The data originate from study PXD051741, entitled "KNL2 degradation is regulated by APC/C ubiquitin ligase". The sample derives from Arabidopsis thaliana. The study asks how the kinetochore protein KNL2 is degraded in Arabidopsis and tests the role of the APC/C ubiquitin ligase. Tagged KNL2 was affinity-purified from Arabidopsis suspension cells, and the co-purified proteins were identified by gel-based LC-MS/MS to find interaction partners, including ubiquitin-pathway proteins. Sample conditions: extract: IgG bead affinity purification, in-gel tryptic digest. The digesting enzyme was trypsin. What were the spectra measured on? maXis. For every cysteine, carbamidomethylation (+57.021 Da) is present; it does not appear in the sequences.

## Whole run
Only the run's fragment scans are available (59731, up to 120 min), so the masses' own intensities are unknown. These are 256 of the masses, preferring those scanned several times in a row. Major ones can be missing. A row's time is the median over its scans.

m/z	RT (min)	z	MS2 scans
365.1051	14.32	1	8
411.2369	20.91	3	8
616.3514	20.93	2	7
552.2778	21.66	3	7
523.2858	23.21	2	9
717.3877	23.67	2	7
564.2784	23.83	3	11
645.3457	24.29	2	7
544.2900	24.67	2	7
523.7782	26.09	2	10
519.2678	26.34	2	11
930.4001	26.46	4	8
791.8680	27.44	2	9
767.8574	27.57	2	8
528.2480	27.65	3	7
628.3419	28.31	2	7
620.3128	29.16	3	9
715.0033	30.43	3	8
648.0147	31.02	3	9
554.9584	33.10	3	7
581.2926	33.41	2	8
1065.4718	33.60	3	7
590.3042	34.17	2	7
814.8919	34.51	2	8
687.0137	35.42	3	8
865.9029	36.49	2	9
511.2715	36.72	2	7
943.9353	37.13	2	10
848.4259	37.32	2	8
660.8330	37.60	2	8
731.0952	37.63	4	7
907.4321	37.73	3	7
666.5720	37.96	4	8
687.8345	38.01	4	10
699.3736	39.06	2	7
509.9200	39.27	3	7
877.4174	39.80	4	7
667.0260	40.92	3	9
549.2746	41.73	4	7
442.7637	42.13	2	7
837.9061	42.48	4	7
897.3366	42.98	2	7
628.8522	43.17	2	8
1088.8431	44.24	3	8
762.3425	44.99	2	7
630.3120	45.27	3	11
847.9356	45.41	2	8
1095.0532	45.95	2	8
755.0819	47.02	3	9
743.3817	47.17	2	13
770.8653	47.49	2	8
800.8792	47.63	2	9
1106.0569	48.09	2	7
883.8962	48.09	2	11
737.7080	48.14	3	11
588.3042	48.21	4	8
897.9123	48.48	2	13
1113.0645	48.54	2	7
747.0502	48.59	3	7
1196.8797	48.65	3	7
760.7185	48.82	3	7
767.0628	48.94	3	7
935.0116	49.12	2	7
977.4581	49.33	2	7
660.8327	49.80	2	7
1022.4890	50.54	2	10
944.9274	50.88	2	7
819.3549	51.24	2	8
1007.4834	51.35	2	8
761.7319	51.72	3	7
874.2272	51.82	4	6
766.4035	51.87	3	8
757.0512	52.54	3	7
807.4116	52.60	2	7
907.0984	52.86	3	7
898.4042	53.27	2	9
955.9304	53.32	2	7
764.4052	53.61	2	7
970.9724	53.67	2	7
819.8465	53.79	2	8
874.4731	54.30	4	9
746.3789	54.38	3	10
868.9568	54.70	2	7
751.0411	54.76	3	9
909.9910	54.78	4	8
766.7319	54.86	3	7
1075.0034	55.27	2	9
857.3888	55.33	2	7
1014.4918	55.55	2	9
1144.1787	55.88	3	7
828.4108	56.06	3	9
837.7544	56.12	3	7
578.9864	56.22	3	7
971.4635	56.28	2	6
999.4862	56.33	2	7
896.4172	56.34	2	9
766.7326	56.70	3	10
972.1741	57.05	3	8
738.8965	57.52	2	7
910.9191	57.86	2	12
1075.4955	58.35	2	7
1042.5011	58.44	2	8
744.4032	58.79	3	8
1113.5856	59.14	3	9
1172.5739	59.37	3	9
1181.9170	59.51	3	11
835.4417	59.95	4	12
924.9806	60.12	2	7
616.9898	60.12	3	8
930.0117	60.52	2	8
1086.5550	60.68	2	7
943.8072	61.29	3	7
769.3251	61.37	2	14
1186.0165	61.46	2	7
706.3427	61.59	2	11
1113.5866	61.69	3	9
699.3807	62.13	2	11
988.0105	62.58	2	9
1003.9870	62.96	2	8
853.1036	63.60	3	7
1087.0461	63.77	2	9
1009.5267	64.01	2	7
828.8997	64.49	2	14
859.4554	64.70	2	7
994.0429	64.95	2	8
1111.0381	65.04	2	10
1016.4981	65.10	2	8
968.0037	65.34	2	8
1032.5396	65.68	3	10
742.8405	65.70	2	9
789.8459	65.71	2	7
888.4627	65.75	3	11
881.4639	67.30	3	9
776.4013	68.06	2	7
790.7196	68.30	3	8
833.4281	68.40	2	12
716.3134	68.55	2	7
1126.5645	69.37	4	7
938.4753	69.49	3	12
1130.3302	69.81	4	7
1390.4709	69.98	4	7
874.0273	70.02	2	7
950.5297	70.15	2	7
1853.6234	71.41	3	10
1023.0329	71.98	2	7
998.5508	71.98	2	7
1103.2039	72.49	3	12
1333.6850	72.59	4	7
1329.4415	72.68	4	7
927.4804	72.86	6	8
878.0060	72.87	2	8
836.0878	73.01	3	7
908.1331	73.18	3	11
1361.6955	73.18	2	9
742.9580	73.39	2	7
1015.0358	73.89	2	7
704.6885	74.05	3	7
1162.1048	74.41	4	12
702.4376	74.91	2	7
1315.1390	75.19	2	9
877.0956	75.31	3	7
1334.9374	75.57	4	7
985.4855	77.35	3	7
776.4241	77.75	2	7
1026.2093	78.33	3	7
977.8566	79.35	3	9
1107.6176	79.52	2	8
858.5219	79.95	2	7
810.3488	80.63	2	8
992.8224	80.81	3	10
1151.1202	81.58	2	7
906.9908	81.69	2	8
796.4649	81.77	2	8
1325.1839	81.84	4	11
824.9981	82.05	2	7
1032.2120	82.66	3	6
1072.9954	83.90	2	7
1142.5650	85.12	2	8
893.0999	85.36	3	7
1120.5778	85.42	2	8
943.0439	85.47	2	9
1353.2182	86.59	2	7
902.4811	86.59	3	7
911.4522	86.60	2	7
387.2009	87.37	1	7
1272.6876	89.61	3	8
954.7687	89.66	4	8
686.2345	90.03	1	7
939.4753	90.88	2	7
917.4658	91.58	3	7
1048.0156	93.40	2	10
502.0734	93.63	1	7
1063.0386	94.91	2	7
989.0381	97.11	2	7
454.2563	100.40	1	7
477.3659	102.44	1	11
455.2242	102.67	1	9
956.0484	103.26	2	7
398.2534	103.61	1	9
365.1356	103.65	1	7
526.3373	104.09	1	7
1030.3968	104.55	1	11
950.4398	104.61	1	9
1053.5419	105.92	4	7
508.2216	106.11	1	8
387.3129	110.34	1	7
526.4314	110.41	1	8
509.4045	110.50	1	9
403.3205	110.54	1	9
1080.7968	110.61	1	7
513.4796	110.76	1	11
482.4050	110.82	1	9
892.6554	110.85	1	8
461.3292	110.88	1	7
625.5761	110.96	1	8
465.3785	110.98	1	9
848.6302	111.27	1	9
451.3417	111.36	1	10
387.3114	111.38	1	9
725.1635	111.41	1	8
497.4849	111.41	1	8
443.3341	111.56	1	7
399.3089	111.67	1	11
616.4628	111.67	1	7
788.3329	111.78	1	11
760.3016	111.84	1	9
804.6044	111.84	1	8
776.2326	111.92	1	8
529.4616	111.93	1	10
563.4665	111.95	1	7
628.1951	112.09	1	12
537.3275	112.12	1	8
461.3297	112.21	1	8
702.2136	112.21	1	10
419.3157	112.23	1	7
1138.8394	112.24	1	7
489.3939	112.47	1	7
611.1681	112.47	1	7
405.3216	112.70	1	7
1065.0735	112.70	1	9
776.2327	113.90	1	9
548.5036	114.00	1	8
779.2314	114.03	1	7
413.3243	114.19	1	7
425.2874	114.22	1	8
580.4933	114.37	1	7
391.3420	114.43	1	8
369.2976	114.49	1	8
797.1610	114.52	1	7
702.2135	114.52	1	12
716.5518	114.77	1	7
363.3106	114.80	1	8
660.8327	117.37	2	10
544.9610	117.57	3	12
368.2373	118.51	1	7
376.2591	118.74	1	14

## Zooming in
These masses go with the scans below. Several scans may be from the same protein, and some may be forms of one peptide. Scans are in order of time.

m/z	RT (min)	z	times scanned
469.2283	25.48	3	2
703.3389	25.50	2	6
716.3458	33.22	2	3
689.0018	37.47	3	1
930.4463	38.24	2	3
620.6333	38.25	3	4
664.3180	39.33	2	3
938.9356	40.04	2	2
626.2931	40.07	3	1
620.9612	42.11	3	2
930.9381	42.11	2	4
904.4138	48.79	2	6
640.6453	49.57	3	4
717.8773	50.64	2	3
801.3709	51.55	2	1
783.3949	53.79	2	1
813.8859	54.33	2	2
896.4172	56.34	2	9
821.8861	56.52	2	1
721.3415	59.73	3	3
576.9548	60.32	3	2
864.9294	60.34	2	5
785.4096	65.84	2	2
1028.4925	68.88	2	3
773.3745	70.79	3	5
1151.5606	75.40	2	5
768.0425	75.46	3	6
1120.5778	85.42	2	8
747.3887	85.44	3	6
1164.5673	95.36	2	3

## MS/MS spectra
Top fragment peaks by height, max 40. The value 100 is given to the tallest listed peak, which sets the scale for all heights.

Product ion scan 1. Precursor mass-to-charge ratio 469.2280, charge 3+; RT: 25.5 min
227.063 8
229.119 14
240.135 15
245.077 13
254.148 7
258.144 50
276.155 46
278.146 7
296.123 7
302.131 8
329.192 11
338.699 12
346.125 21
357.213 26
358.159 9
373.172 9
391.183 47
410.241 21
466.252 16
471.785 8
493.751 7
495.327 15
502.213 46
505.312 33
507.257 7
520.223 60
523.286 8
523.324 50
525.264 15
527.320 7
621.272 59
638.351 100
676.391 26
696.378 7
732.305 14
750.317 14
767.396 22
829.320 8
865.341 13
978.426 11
Ranked matches:
1. EGLKLDETEDEK (0.99)
Protein: Heat shock protein 90-2 (HSP90-2, P55737) (or a close relative)
Peak identities: y2 276.16, y3 391.18, y4 520.22, y5 621.27, y6 750.32, y7 865.34, y8 978.43, y2-H2O 258.14, y3-H2O 373.17, y4-H2O 502.21, y5-H2O^2+ 302.13, y6-H2O 732.31, b4-H2O 410.24, b5-H2O 523.32, b6-H2O 638.35, b7-H2O 767.40, internal LD 229.12, internal DE 245.08, internal DET 346.13, internal KLD 357.21, internal LDE 358.16

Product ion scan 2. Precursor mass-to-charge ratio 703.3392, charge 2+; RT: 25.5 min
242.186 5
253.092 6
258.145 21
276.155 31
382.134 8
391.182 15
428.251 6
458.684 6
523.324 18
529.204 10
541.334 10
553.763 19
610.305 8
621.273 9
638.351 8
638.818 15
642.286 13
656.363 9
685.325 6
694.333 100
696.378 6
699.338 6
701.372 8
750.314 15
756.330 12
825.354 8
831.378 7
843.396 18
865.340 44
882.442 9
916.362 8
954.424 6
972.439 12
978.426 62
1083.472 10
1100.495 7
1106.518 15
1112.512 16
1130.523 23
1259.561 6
The same neutral mass as scan 1, in a different charge state and at about the same time. Recurring here: that scan's y2, y3, y5, y6, y7 and y8.
Ranked matches:
1. EGLKLDETEDEK (0.99)
Protein: Heat shock protein 90-2 (HSP90-2, P55737) (or a close relative)
Peak identities: y2 276.16, y3 391.18, y5 621.27, y6 750.31, y7 865.34, y8 978.43, y9 1106.52, y9^2+ 553.76, y10^2+ 610.31, y11^2+ 638.82, b4 428.25, b5 541.33, b6 656.36, b10 1130.52, b11 1259.56, y2-H2O 258.15, b5-H2O 523.32, b6-H2O 638.35, b10-H2O 1112.51, precursor-H2O^2+ 694.33, internal LK 242.19

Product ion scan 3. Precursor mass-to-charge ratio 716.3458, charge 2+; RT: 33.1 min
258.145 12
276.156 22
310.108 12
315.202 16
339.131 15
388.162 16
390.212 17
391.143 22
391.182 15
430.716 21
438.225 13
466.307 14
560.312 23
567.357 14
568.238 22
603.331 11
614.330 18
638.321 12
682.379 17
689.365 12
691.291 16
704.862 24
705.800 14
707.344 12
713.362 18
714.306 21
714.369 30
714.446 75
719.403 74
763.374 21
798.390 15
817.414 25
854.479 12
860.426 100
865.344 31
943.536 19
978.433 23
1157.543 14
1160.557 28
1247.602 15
Ranked matches:
1. (+26)-EGLKLDETEDEK (0.35)
Protein: Heat shock protein 90-2 (HSP90-2, P55737) (or a close relative), if the peptide is right
Peak identities: y2 276.16, y3 391.18, y7 865.34, y8 978.43, b5 567.36, b6 682.38, y2-H2O 258.15, precursor-H2O^2+ 707.34

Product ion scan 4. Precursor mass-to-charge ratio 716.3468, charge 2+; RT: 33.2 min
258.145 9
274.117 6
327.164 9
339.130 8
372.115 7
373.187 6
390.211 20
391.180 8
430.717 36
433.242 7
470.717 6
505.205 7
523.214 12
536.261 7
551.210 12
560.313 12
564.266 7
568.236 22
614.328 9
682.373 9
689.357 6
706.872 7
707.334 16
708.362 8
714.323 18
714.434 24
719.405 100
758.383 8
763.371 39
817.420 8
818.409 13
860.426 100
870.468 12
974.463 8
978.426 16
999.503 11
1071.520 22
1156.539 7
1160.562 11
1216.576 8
Ranked matches: unidentified

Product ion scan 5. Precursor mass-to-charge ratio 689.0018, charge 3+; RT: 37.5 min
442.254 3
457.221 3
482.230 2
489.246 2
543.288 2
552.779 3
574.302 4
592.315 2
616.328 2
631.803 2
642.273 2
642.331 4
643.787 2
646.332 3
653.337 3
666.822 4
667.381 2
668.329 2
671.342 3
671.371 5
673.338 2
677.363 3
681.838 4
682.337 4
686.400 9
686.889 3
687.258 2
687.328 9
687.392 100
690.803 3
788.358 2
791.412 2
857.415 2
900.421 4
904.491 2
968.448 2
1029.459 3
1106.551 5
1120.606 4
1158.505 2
Ranked matches:
1. KTM(ox)EINPEN(deam)SIMDELRK (0.50)
Protein: Heat shock protein 90-2 (HSP90-2, P55737) (or a close relative), if the peptide is right
Peak identities: y6 791.41, y7 904.49, y9 1106.55, y11^2+ 666.82

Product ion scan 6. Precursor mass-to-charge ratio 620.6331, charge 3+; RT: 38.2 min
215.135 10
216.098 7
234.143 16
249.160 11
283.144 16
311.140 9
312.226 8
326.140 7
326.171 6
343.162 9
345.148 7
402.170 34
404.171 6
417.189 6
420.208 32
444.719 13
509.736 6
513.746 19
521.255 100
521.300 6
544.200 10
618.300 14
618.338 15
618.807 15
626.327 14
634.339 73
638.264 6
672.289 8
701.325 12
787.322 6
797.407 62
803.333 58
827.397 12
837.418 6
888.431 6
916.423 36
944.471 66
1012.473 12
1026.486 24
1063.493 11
Ranked matches:
1. MKEGQNDIFYITGESK (0.90)
Protein: Heat shock protein 90-2 (HSP90-2, P55737) (or a close relative)
Peak identities: y2 234.14, y4 420.21, y5 521.26, y6 634.34, y7 797.41, y8 944.47, b7 803.33, b7^2+ 402.17, b8 916.42, b9 1063.49, internal FY-CO 283.14, internal FY 311.14, internal NDI 343.16

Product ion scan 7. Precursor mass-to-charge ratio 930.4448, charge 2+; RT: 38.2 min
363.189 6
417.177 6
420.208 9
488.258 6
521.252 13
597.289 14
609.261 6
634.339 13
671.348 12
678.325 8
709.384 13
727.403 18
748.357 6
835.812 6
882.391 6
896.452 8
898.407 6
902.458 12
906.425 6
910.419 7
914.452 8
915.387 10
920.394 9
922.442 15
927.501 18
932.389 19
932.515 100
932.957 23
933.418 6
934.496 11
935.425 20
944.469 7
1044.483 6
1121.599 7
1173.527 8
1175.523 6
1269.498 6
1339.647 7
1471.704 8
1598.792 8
The same neutral mass as scan 6, at another charge and at about the same time. Recurring here: scan 6's y4, y5, y6 and y8.
Ranked matches:
1. MKEGQNDIFYITGESK (0.90)
Protein: Heat shock protein 90-2 (HSP90-2, P55737) (or a close relative)
Peak identities: y3 363.19, y4 420.21, y5 521.25, y6 634.34, y8 944.47, y13 1471.70, b11 1339.65, b8-H2O 898.41

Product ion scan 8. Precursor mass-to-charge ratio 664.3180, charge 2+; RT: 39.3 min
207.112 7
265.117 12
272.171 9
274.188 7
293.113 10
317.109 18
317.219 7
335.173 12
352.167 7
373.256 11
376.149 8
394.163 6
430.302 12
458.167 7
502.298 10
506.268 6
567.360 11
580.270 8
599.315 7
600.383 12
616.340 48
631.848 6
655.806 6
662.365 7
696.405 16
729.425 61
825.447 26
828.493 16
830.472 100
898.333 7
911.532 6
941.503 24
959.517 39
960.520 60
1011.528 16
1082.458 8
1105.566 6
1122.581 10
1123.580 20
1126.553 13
Ranked matches:
1. SNDWEEHLAVK (0.99)
Protein: Heat shock protein 90-2 (HSP90-2, P55737) (or a close relative)
Peak identities: y3 317.22, y4 430.30, y5 567.36, y6 696.41, y7 825.45, y8 1011.53, y8^2+ 506.27, y9 1126.55, b3 317.11, b7 898.33, b9 1082.46, precursor-NH3^2+ 655.81

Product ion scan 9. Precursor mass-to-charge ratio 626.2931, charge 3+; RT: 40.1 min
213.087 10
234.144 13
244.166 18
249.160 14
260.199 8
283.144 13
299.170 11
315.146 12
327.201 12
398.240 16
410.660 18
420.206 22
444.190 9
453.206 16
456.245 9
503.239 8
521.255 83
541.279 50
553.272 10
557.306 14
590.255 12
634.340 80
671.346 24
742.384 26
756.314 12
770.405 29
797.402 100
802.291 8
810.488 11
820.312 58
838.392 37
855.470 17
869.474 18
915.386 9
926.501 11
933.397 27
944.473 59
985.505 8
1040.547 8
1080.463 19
Relative to scan 6, the neutral mass is about 16.98 Da heavier. The peaks in common include that scan's y2, y4, y5, y6, y7 and y8. Moved by the same mass, divided by the ion's charge: scan 6's b7 to 820.31, b7^2+ to 410.66, b8 to 933.40, b9 to 1080.46.
Ranked matches:
1. M(ox)KEGQN(deam)DIFYITGESK (0.95)
Protein: Heat shock protein 90-2 (HSP90-2, P55737) (or a close relative)
Peak identities: y2 234.14, y4 420.21, y5 521.26, y6 634.34, y7 797.40, y8 944.47, b5 590.26, b7 820.31, b7^2+ 410.66, b8 933.40, b9 1080.46, y5-H2O 503.24, b4-H2O 444.19, b7-CH4SO 756.31, b8-H2O 915.39

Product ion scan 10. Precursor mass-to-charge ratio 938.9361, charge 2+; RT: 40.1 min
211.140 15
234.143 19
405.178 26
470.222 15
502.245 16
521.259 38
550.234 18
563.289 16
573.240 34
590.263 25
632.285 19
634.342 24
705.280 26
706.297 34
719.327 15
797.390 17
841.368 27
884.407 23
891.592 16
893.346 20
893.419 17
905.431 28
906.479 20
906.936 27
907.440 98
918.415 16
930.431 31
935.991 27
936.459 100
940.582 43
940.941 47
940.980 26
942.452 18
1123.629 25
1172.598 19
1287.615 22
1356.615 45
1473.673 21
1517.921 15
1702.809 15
The same neutral mass as scan 9, in a different charge state and at about the same time. Recurring here: scan 9's b5, y2, y5, y6 and y7.
Ranked matches:
1. M(ox)KEGQN(deam)DIFYITGESK (0.75)
Protein: Heat shock protein 90-2 (HSP90-2, P55737) (or a close relative), if the peptide is right
Peak identities: y2 234.14, y5 521.26, y6 634.34, y7 797.39, y10 1172.60, y11 1287.62, b3 405.18, b5 590.26, b6 705.28, b11 1356.62, b5-NH3 573.24, precursor-CH4SO^2+ 906.94, precursor-NH3^2+ 930.43

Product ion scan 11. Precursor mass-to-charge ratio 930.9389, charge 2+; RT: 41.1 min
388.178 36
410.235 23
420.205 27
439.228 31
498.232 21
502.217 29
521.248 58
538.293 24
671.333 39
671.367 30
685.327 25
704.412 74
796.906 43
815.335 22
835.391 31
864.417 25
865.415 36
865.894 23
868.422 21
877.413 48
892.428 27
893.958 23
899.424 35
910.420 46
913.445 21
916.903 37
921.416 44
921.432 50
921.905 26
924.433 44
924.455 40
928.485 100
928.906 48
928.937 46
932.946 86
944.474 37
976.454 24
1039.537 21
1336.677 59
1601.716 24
Relative to scan 6, this peptide measures about 0.99 Da heavier. Shared peaks include that scan's y4, y5 and y8.
Ranked matches:
1. MKEGQN(deam)DIFYITGESK (0.55)
2. MKEGQ(deam)NDIFYITGESK (0.05)
Protein: Heat shock protein 90-2 (HSP90-2, P55737) (or a close relative), if the peptide is right
Peak identities (best match): y4 420.21, y5 521.25, y8 944.47, y14 1601.72, y15^2+ 865.42, y9-H2O 1039.54

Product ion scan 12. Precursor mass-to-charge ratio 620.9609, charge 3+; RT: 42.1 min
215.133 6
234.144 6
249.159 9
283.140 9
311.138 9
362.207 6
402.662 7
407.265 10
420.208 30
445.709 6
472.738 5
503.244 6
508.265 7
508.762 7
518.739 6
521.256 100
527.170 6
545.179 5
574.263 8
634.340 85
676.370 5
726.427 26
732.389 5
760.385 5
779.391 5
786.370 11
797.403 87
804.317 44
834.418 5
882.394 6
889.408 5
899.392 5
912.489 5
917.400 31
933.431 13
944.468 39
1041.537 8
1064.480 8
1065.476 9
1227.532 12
Relative to scan 6, the neutral mass is about 0.98 Da heavier. Recurring here: scan 6's y2, y4, y5, y6, y7 and y8. Shifted by that mass, divided by the ion's charge: that scan's b7 to 804.32, b7^2+ to 402.66, b8 to 917.40.
Ranked matches:
1. MKEGQN(deam)DIFYITGESK (0.95)
Protein: Heat shock protein 90-2 (HSP90-2, P55737) (or a close relative)
Peak identities: y2 234.14, y4 420.21, y5 521.26, y6 634.34, y7 797.40, y8 944.47, y8^2+ 472.74, b5 574.26, b7 804.32, b7^2+ 402.66, b8 917.40, b10 1227.53, y5-H2O 503.24, y7-H2O 779.39, b8-H2O 899.39, a8 889.41, internal FY 311.14

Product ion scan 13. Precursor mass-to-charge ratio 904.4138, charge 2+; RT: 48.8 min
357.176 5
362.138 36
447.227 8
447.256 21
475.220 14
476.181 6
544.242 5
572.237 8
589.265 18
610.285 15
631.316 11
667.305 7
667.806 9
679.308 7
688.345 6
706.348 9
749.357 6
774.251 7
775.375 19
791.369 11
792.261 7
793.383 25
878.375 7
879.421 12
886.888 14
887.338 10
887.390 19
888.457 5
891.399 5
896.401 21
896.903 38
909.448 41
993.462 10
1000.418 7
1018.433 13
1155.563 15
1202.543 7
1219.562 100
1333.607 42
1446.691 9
Ranked matches:
1. TMEINPENSIM(ox)DELR (0.90)
Protein: Heat shock protein 90-2 (HSP90-2, P55737) (or a close relative)
Peak identities: y5 679.31, y7 879.42, y8 993.46, y10 1219.56, y10^2+ 610.29, y11 1333.61, y11^2+ 667.31, y12 1446.69, b3 362.14, b4 475.22, b5 589.27, y10-CH4SO 1155.56, y10-NH3 1202.54, b5-NH3 572.24, a4 447.23, internal EIN 357.18, y11^2+ isotope 667.81

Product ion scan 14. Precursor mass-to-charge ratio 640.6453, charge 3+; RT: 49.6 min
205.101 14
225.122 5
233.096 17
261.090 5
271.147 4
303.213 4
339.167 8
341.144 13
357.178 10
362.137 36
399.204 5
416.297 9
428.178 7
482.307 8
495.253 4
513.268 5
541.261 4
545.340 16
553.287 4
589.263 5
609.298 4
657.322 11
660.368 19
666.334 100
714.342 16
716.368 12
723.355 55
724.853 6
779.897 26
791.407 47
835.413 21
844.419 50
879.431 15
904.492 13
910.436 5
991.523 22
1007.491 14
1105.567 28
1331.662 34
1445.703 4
Relative to scan 13, the neutral mass is about 112.10 Da heavier. Shared peaks include scan 13's b3 and b5. Moved by the same mass, divided by the ion's charge: scan 13's y5 to 791.41 (y6 here), y7 to 991.52 (y8 here), y8 to 1105.57 (y9 here), y10 to 1331.66 (y11 here), y10^2+ to 666.33 (y11^2+ here).
Ranked matches:
1. TMEINPENSIMDELRK (0.99)
Protein: Heat shock protein 90-2 (HSP90-2, P55737) (or a close relative)
Peak identities: y2 303.21, y3 416.30, y4 545.34, y5 660.37, y6 791.41, y7 904.49, y8 991.52, y9 1105.57, y9^2+ 553.29, y11 1331.66, y11^2+ 666.33, y12 1445.70, y12^2+ 723.36, y13^2+ 779.90, y14^2+ 844.42, b2 233.10, b3 362.14, b5 589.26, y10-NH3^2+ 609.30, y14-H2O^2+ 835.41, a2 205.10, internal ME 261.09, internal EIN-H2O 339.17, internal NPE 341.14, internal EIN 357.18, internal PENS 428.18, internal PENSI 541.26

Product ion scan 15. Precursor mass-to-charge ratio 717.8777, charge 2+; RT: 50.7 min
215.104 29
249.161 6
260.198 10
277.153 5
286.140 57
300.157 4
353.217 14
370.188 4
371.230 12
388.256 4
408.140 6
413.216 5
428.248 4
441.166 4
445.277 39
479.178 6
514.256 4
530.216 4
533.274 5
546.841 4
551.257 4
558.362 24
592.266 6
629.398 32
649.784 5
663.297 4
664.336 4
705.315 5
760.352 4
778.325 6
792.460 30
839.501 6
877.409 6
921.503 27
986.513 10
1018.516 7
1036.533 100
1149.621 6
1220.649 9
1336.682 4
Ranked matches:
1. VDAIDEYAIGQLK (0.99)
Protein: Heat shock protein 90-2 (HSP90-2, P55737) (or a close relative)
Peak identities: y2 260.20, y3 388.26, y4 445.28, y5 558.36, y6 629.40, y7 792.46, y8 921.50, y9 1036.53, y10 1149.62, y11 1220.65, b2 215.10, b3 286.14, b5 514.26, b8 877.41, y3-NH3 371.23, y4-NH3 428.25, y9-H2O 1018.52, internal DAI 300.16, internal DEY 408.14, internal DEYA 479.18

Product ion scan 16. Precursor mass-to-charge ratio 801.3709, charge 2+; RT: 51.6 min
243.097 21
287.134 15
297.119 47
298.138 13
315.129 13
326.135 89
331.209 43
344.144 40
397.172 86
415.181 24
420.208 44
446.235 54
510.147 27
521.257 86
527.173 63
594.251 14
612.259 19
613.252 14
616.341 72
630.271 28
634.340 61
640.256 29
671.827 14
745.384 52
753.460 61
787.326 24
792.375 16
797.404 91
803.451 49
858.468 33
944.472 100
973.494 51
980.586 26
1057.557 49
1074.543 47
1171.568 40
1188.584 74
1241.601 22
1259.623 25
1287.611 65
Relative to scan 12, the neutral mass is about 259.13 Da lighter. Shared peaks include scan 12's y4, y5, y6, y7 and y8. Moved by the same mass: scan 12's b5 to 315.13 (b3 here).
Ranked matches:
1. EGQN(deam)DIFYITGESK (0.98)
Protein: Heat shock protein 90-2 (HSP90-2, P55737) (or a close relative)
Peak identities: y4 420.21, y5 521.26, y6 634.34, y7 797.40, y8 944.47, y9 1057.56, y11 1287.61, b3 315.13, b3-H2O 297.12, b5-H2O 527.17, b6-H2O 640.26, b7-H2O 787.33, a3 287.13, internal N(deam)DI 344.14

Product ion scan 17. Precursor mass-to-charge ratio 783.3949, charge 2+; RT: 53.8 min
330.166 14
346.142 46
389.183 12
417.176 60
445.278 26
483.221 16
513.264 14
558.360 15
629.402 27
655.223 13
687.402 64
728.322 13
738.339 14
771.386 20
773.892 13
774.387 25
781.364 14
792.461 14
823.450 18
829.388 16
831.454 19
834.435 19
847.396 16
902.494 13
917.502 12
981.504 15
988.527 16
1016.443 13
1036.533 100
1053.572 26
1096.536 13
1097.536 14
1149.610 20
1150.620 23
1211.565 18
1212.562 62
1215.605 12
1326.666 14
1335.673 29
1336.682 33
Compared with scan 15, this peptide measures about 131.03 Da heavier. Recurring here: scan 15's y4, y5, y6, y7, y9 and y10. Moved by the same mass: that scan's b2 to 346.14 (b3 here), b3 to 417.18 (b4 here).
Ranked matches:
1. MVDAIDEYAIGQLK (0.99)
Protein: Heat shock protein 90-2 (HSP90-2, P55737) (or a close relative)
Peak identities: y4 445.28, y5 558.36, y6 629.40, y7 792.46, y9 1036.53, y10 1149.61, y12 1335.67, b3 346.14, b4 417.18, a4 389.18, precursor-H2O^2+ 774.39, y10 isotope 1150.62, y12 isotope 1336.68

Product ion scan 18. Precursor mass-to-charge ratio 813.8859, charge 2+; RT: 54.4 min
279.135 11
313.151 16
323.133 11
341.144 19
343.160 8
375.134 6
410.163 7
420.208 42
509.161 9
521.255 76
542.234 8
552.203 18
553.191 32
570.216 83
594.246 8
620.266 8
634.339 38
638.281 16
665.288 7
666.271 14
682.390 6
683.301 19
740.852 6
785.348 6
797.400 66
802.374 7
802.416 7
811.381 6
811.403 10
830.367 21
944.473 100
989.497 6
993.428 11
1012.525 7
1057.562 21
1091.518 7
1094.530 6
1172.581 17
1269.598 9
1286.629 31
Compared with scan 16, this peptide measures about 25.03 Da heavier. Shared peaks include that scan's y4, y5, y6, y7, y8 and y9.
Ranked matches:
1. (+26)-EGQNDIFYITGESK (0.75)
Protein: Heat shock protein 90-2 (HSP90-2, P55737) (or a close relative), if the peptide is right
Peak identities: y4 420.21, y5 521.26, y6 634.34, y7 797.40, y8 944.47, y9 1057.56, y10 1172.58, y11 1286.63, b3 341.14, b5 570.22, b6 683.30, b7 830.37, b8 993.43, y11-NH3 1269.60, b3-H2O 323.13, b5-H2O 552.20, b5-NH3 553.19, b6-H2O 665.29, b6-NH3 666.27, a3 313.15, a7 802.37, internal NDI 343.16

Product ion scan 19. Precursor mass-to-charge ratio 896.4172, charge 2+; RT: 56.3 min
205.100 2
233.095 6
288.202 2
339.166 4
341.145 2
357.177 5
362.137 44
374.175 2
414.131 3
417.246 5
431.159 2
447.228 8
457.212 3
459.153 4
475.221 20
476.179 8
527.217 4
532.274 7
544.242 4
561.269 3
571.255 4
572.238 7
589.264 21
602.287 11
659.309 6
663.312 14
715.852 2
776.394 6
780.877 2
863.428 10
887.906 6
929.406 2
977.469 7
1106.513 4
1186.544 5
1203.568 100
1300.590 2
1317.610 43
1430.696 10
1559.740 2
Compared with scan 13, the neutral mass is about 15.99 Da lighter. Shared peaks include scan 13's b3, b4 and b5. Moved by the same mass, divided by the ion's charge: scan 13's y5 to 663.31, y7 to 863.43, y8 to 977.47, y10 to 1203.57, y10^2+ to 602.29.
Ranked matches:
1. TMEINPENSIMDELR (0.99)
Protein: Heat shock protein 90-2 (HSP90-2, P55737) (or a close relative)
Peak identities: y2 288.20, y3 417.25, y4 532.27, y5 663.31, y6 776.39, y7 863.43, y8 977.47, y9 1106.51, y10 1203.57, y10^2+ 602.29, y11 1317.61, y11^2+ 659.31, y12 1430.70, y12^2+ 715.85, y13 1559.74, b2 233.10, b3 362.14, b4 475.22, b5 589.26, b8 929.41, y10-NH3 1186.54, y11-NH3 1300.59, b4-H2O 457.21, b5-H2O 571.26, b5-NH3 572.24, a2 205.10, a4 447.23, a5 561.27, precursor-NH3^2+ 887.91, internal EIN-H2O 339.17, internal NPE 341.15, internal EIN 357.18, internal MEI 374.18

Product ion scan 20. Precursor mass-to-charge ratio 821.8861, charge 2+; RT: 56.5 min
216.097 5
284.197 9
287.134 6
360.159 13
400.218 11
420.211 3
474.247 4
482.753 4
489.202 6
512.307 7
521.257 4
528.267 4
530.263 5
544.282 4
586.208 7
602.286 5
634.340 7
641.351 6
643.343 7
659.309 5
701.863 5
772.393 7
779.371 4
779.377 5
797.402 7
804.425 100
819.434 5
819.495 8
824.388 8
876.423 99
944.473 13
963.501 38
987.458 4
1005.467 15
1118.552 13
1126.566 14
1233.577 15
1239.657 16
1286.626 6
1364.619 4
Ranked matches:
1. (ac)-EGQNDIFYITGESK (0.40)
Protein: Heat shock protein 90-2 (HSP90-2, P55737) (or a close relative), if the peptide is right
Peak identities: y4 420.21, y5 521.26, y6 634.34, y7 797.40, y8 944.47, y11 1286.63, b5 586.21

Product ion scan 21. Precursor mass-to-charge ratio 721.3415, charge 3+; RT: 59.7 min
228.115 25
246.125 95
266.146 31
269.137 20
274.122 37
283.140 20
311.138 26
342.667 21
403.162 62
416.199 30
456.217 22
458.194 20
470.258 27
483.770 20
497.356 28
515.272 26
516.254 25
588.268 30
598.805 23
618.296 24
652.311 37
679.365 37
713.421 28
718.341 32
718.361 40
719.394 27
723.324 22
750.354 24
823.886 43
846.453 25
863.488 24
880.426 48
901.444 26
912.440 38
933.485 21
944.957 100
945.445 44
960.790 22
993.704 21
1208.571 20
Ranked matches:
1. CLELFFEIAENKEDYNK (0.90)
Protein: Heat shock protein 90-2 (HSP90-2, P55737) (or a close relative)
Peak identities: y12^2+ 750.35, y13^2+ 823.89, y14^2+ 880.43, y15^2+ 944.96, b2 274.12, b3 403.16, b4 516.25, a2 246.13

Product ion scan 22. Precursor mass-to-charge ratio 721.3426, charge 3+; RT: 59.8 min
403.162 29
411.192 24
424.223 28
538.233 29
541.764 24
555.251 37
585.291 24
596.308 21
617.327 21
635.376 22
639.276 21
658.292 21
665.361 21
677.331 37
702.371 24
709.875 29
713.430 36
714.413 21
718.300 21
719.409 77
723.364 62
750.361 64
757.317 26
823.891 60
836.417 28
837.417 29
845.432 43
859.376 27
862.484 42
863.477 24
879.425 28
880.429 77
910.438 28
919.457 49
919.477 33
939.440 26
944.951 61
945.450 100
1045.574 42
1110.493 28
Same precursor as scan 21 and at about the same time. Shared peaks include that scan's b3, y12^2+, y13^2+, y14^2+ and y15^2+.
Ranked matches:
1. CLELFFEIAENKEDYNK (0.99)
Protein: Heat shock protein 90-2 (HSP90-2, P55737) (or a close relative)
Peak identities: y3 424.22, y7 910.44, y9 1110.49, y12^2+ 750.36, y13^2+ 823.89, y14^2+ 880.43, y15^2+ 944.95, b3 403.16, b7 939.44, y15^2+ isotope 945.45

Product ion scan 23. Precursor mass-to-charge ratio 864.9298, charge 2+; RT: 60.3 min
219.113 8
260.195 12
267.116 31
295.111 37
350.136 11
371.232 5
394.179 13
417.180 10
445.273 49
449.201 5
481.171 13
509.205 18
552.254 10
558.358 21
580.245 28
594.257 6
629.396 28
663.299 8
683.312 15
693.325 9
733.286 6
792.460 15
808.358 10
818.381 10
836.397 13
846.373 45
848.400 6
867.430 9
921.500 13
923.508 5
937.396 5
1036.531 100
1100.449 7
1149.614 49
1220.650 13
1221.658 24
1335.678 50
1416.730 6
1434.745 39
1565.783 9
Relative to scan 17, this peptide measures about 163.07 Da heavier. The peaks in common include that scan's y4, y5, y6, y7, y9, y10 and y12. Shifted by that mass: scan 17's b3 to 509.21 (b4 here), b4 to 580.25 (b5 here).
Ranked matches:
1. YMVDAIDEYAIGQLK (0.99)
Protein: Heat shock protein 90-2 (HSP90-2, P55737) (or a close relative)
Peak identities: y2 260.20, y4 445.27, y5 558.36, y6 629.40, y7 792.46, y8 921.50, y9 1036.53, y10 1149.61, y11 1220.65, y12 1335.68, y13 1434.75, y14 1565.78, b2 295.11, b3 394.18, b4 509.21, b5 580.25, b6 693.33, b7 808.36, b8 937.40, b9 1100.45, y3-NH3 371.23, y13-H2O 1416.73, a2 267.12, internal MVDA 417.18

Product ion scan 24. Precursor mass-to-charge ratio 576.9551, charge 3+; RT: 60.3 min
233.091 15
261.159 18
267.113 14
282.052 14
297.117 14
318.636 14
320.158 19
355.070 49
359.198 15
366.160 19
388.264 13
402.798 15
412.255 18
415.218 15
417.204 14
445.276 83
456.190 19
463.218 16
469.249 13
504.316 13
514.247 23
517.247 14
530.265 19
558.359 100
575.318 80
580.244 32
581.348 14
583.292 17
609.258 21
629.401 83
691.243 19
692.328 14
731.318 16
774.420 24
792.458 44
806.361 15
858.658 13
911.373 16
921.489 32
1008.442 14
Same neutral mass as scan 23, at another charge and at about the same time. Shared peaks include scan 23's b5, y4, y5, y6, y7 and y8.
Ranked matches:
1. YMVDAIDEYAIGQLK (0.90)
Protein: Heat shock protein 90-2 (HSP90-2, P55737) (or a close relative)
Peak identities: y4 445.28, y5 558.36, y6 629.40, y7 792.46, y8 921.49, y10^2+ 575.32, b5 580.24, a2 267.11, internal IGQL 412.26

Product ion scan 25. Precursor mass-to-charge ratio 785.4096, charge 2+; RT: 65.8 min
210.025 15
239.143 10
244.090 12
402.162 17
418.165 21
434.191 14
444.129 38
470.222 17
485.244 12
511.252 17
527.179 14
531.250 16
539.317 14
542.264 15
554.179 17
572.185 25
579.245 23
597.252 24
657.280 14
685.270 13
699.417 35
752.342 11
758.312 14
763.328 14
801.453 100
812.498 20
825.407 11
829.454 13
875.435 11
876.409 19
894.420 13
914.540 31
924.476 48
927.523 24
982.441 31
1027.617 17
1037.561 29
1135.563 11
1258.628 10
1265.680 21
Ranked matches:
1. (ac)-GIVDSEDLPLNISR (0.40)
Protein: Heat shock protein 90-2 (HSP90-2, P55737) (or a close relative), if the peptide is right
Peak identities: y6 699.42, y7 812.50, y8 927.52, y11 1258.63, b7 758.31

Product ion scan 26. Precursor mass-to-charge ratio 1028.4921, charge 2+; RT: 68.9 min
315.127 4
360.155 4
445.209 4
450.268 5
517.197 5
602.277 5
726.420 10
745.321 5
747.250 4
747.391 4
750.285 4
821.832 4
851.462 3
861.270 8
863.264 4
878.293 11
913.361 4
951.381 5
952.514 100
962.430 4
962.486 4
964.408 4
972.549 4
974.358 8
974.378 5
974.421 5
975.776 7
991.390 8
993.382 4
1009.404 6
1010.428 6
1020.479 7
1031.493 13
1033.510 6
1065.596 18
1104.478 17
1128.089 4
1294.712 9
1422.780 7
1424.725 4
Ranked matches:
1. IMDNCEDIIPEYLGFVK (0.90)
Protein: Heat shock protein 90-2 (HSP90-2, P55737) (or a close relative)
Peak identities: y4 450.27, y6 726.42, y8 952.51, y9 1065.60, b3 360.16, b7 878.29, b8 991.39, b9 1104.48, b7-NH3 861.27, b8-NH3 974.36

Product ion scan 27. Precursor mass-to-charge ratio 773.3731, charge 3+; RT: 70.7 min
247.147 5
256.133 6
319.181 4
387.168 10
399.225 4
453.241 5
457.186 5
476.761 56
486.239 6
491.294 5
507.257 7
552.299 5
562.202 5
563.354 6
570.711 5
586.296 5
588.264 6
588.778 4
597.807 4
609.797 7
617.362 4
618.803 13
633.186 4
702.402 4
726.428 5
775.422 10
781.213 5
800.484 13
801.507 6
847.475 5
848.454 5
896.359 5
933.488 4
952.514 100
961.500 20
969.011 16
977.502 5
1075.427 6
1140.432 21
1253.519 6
Compared with scan 26, this peptide measures about 262.13 Da heavier. Recurring here: that scan's y6 and y8. Moved by the same mass: scan 26's b7 to 1140.43 (b9 here), b8 to 1253.52 (b10 here).
Ranked matches:
1. VFIM(ox)DNCEDIIPEYLGFVK (0.90)
Protein: Heat shock protein 90-2 (HSP90-2, P55737) (or a close relative)
Peak identities: y5 563.35, y6 726.43, y8 952.51, y8^2+ 476.76, b2 247.15, b4 507.26, b7 896.36, b9 1140.43, b10 1253.52

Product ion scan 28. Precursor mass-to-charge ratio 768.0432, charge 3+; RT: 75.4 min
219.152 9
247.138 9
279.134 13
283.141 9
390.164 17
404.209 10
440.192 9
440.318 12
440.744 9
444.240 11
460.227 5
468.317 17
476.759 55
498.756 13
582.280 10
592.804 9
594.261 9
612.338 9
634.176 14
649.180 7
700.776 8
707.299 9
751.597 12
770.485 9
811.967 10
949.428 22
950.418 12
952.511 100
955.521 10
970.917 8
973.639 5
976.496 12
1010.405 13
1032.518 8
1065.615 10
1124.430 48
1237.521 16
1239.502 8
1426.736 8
Relative to scan 27, this peptide measures about 15.99 Da lighter. Shared peaks include scan 27's y8 and y8^2+. Moved by the same mass: scan 27's b9 to 1124.43, b10 to 1237.52.
Ranked matches:
1. VFIMDNCEDIIPEYLGFVK (0.60)
Protein: Heat shock protein 90-2 (HSP90-2, P55737) (or a close relative), if the peptide is right
Peak identities: y8 952.51, y8^2+ 476.76, b9 1124.43, b10 1237.52, a2 219.15, internal PEY 390.16

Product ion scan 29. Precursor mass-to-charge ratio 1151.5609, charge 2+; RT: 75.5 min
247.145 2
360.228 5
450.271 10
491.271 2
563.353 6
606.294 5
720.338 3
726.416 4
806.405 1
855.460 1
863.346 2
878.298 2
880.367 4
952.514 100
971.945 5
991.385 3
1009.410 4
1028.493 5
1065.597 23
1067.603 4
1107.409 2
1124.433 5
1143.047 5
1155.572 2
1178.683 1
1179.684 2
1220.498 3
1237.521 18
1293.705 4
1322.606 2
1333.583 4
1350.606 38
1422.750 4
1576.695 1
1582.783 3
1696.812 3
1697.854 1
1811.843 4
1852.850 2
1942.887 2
Relative to scan 27, the neutral mass is about 15.99 Da lighter. Recurring here: that scan's b2, y5, y6 and y8. Moved by the same mass: that scan's b4 to 491.27, b7 to 880.37, b9 to 1124.43, b10 to 1237.52.
Ranked matches:
1. VFIMDNCEDIIPEYLGFVK (0.99)
Protein: Heat shock protein 90-2 (HSP90-2, P55737) (or a close relative)
Peak identities: y4 450.27, y5 563.35, y6 726.42, y7 855.46, y8 952.51, y9 1065.60, y10 1178.68, y11 1293.71, y12 1422.75, y13 1582.78, y14 1696.81, y15 1811.84, y16 1942.89, y16^2+ 971.95, y17^2+ 1028.49, b2 247.15, b3 360.23, b4 491.27, b5 606.29, b6 720.34, b7 880.37, b8 1009.41, b9 1124.43, b10 1237.52, b11 1350.61, b13 1576.70, b15 1852.85, b7-NH3 863.35, b9-NH3 1107.41, b10-NH3 1220.50, b11-NH3 1333.58, a11 1322.61, precursor-NH3^2+ 1143.05

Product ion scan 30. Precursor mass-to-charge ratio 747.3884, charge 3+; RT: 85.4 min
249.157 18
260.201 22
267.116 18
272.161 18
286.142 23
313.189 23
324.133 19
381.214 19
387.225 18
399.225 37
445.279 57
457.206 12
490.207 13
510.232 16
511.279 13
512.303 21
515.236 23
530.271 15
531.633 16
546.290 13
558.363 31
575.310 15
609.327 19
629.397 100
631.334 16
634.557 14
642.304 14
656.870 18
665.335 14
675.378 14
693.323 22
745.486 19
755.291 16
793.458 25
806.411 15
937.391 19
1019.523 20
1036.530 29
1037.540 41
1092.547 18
Against scan 23, the neutral mass is about 511.30 Da heavier. Recurring here: that scan's y2, y4, y5, y6 and y9. Shifted by that mass: scan 23's b2 to 806.41 (b7 here).
Ranked matches:
1. GIEVLYMVDAIDEYAIGQLK (0.99)
Protein: Heat shock protein 90-2 (HSP90-2, P55737) (or a close relative)
Peak identities: y2 260.20, y4 445.28, y5 558.36, y6 629.40, y9 1036.53, y10^2+ 575.31, b4 399.23, b5 512.30, b6 675.38, b7 806.41, y9-NH3 1019.52, b4-H2O 381.21, a3 272.16, internal VDA 286.14

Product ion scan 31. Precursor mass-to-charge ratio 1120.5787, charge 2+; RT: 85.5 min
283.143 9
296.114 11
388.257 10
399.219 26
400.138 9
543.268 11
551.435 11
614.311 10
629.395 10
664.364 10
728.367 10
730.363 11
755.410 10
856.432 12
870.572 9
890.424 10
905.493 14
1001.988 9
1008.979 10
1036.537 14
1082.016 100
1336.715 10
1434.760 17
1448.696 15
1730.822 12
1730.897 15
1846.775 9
Same neutral mass as scan 30, at another charge and at about the same time. Shared peaks include that scan's b4, y6 and y9.
Ranked matches:
1. GIEVLYMVDAIDEYAIGQLK (0.90)
Protein: Heat shock protein 90-2 (HSP90-2, P55737) (or a close relative)
Peak identities: y3 388.26, y6 629.40, y9 1036.54, y13 1434.76, b4 399.22, b8 905.49, b13 1448.70, y15-NH3^2+ 856.43

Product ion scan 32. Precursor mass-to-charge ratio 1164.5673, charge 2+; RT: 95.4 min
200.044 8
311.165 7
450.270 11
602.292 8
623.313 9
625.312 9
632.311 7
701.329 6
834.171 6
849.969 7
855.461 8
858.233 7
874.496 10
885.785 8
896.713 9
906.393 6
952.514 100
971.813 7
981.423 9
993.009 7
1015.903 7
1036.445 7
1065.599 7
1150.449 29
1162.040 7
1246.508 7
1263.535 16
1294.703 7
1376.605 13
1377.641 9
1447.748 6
Ranked matches:
1. (+26)-VFIMDNCEDIIPEYLGFVK (0.35)
Protein: Heat shock protein 90-2 (HSP90-2, P55737) (or a close relative), if the peptide is right
Peak identities: y4 450.27, y7 855.46, y8 952.51, y9 1065.60, b5 632.31, b7 906.39, b9 1150.45, b10 1263.54, b11 1376.61, b10-NH3 1246.51

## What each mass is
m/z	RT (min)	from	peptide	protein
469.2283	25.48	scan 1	EGLKLDETEDEK	HSP90-2 (or a close relative)
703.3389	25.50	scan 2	EGLKLDETEDEK	HSP90-2 (or a close relative)
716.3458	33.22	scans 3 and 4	(+26)-EGLKLDETEDEK (only a guess)	HSP90-2 (or a close relative), if the peptide is right
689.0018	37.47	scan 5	KTM(ox)EINPEN(deam)SIMDELRK (uncertain)	HSP90-2 (or a close relative), if the peptide is right
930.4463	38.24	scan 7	MKEGQNDIFYITGESK	HSP90-2 (or a close relative)
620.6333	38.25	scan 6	MKEGQNDIFYITGESK	HSP90-2 (or a close relative)
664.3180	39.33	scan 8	SNDWEEHLAVK	HSP90-2 (or a close relative)
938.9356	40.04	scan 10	M(ox)KEGQN(deam)DIFYITGESK (uncertain)	HSP90-2 (or a close relative), if the peptide is right
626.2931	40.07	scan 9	M(ox)KEGQN(deam)DIFYITGESK	HSP90-2 (or a close relative)
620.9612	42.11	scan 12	MKEGQN(deam)DIFYITGESK	HSP90-2 (or a close relative)
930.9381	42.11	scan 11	MKEGQN(deam)DIFYITGESK (uncertain)	HSP90-2 (or a close relative), if the peptide is right
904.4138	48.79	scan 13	TMEINPENSIM(ox)DELR	HSP90-2 (or a close relative)
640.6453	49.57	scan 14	TMEINPENSIMDELRK	HSP90-2 (or a close relative)
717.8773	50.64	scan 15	VDAIDEYAIGQLK	HSP90-2 (or a close relative)
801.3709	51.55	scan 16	EGQN(deam)DIFYITGESK	HSP90-2 (or a close relative)
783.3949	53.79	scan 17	MVDAIDEYAIGQLK	HSP90-2 (or a close relative)
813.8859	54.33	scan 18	(+26)-EGQNDIFYITGESK (uncertain)	HSP90-2 (or a close relative), if the peptide is right
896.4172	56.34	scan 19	TMEINPENSIMDELR	HSP90-2 (or a close relative)
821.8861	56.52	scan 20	(ac)-EGQNDIFYITGESK (only a guess)	HSP90-2 (or a close relative), if the peptide is right
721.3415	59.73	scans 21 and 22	CLELFFEIAENKEDYNK	HSP90-2 (or a close relative)
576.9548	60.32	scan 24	YMVDAIDEYAIGQLK	HSP90-2 (or a close relative)
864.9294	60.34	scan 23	YMVDAIDEYAIGQLK	HSP90-2 (or a close relative)
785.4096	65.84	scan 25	(ac)-GIVDSEDLPLNISR (only a guess)	HSP90-2 (or a close relative), if the peptide is right
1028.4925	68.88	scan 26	IMDNCEDIIPEYLGFVK	HSP90-2 (or a close relative)
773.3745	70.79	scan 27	VFIM(ox)DNCEDIIPEYLGFVK	HSP90-2 (or a close relative)
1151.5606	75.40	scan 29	VFIMDNCEDIIPEYLGFVK	HSP90-2 (or a close relative)
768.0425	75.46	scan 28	VFIMDNCEDIIPEYLGFVK (uncertain)	HSP90-2 (or a close relative), if the peptide is right
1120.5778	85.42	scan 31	GIEVLYMVDAIDEYAIGQLK	HSP90-2 (or a close relative)
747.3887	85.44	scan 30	GIEVLYMVDAIDEYAIGQLK	HSP90-2 (or a close relative)
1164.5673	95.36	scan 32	(+26)-VFIMDNCEDIIPEYLGFVK (only a guess)	HSP90-2 (or a close relative), if the peptide is right

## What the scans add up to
- Scans 1, 2, 6, 7, 8, 9, 12, 13, 14, 15, 16, 17, 19, 21, 22, 23, 24, 26, 27, 29, 30 and 31: 13 peptides of Heat shock protein 90-2 (HSP90-2, P55737). These scans cover residues 288-298, 339-357, 391-407, 455-470, 486-505, 518-529 and 604-619 of its 699 residues. Each could also come from a close relative. Scans 3, 5, 10, 11, 18, 20, 25, 28 and 32 may belong here too.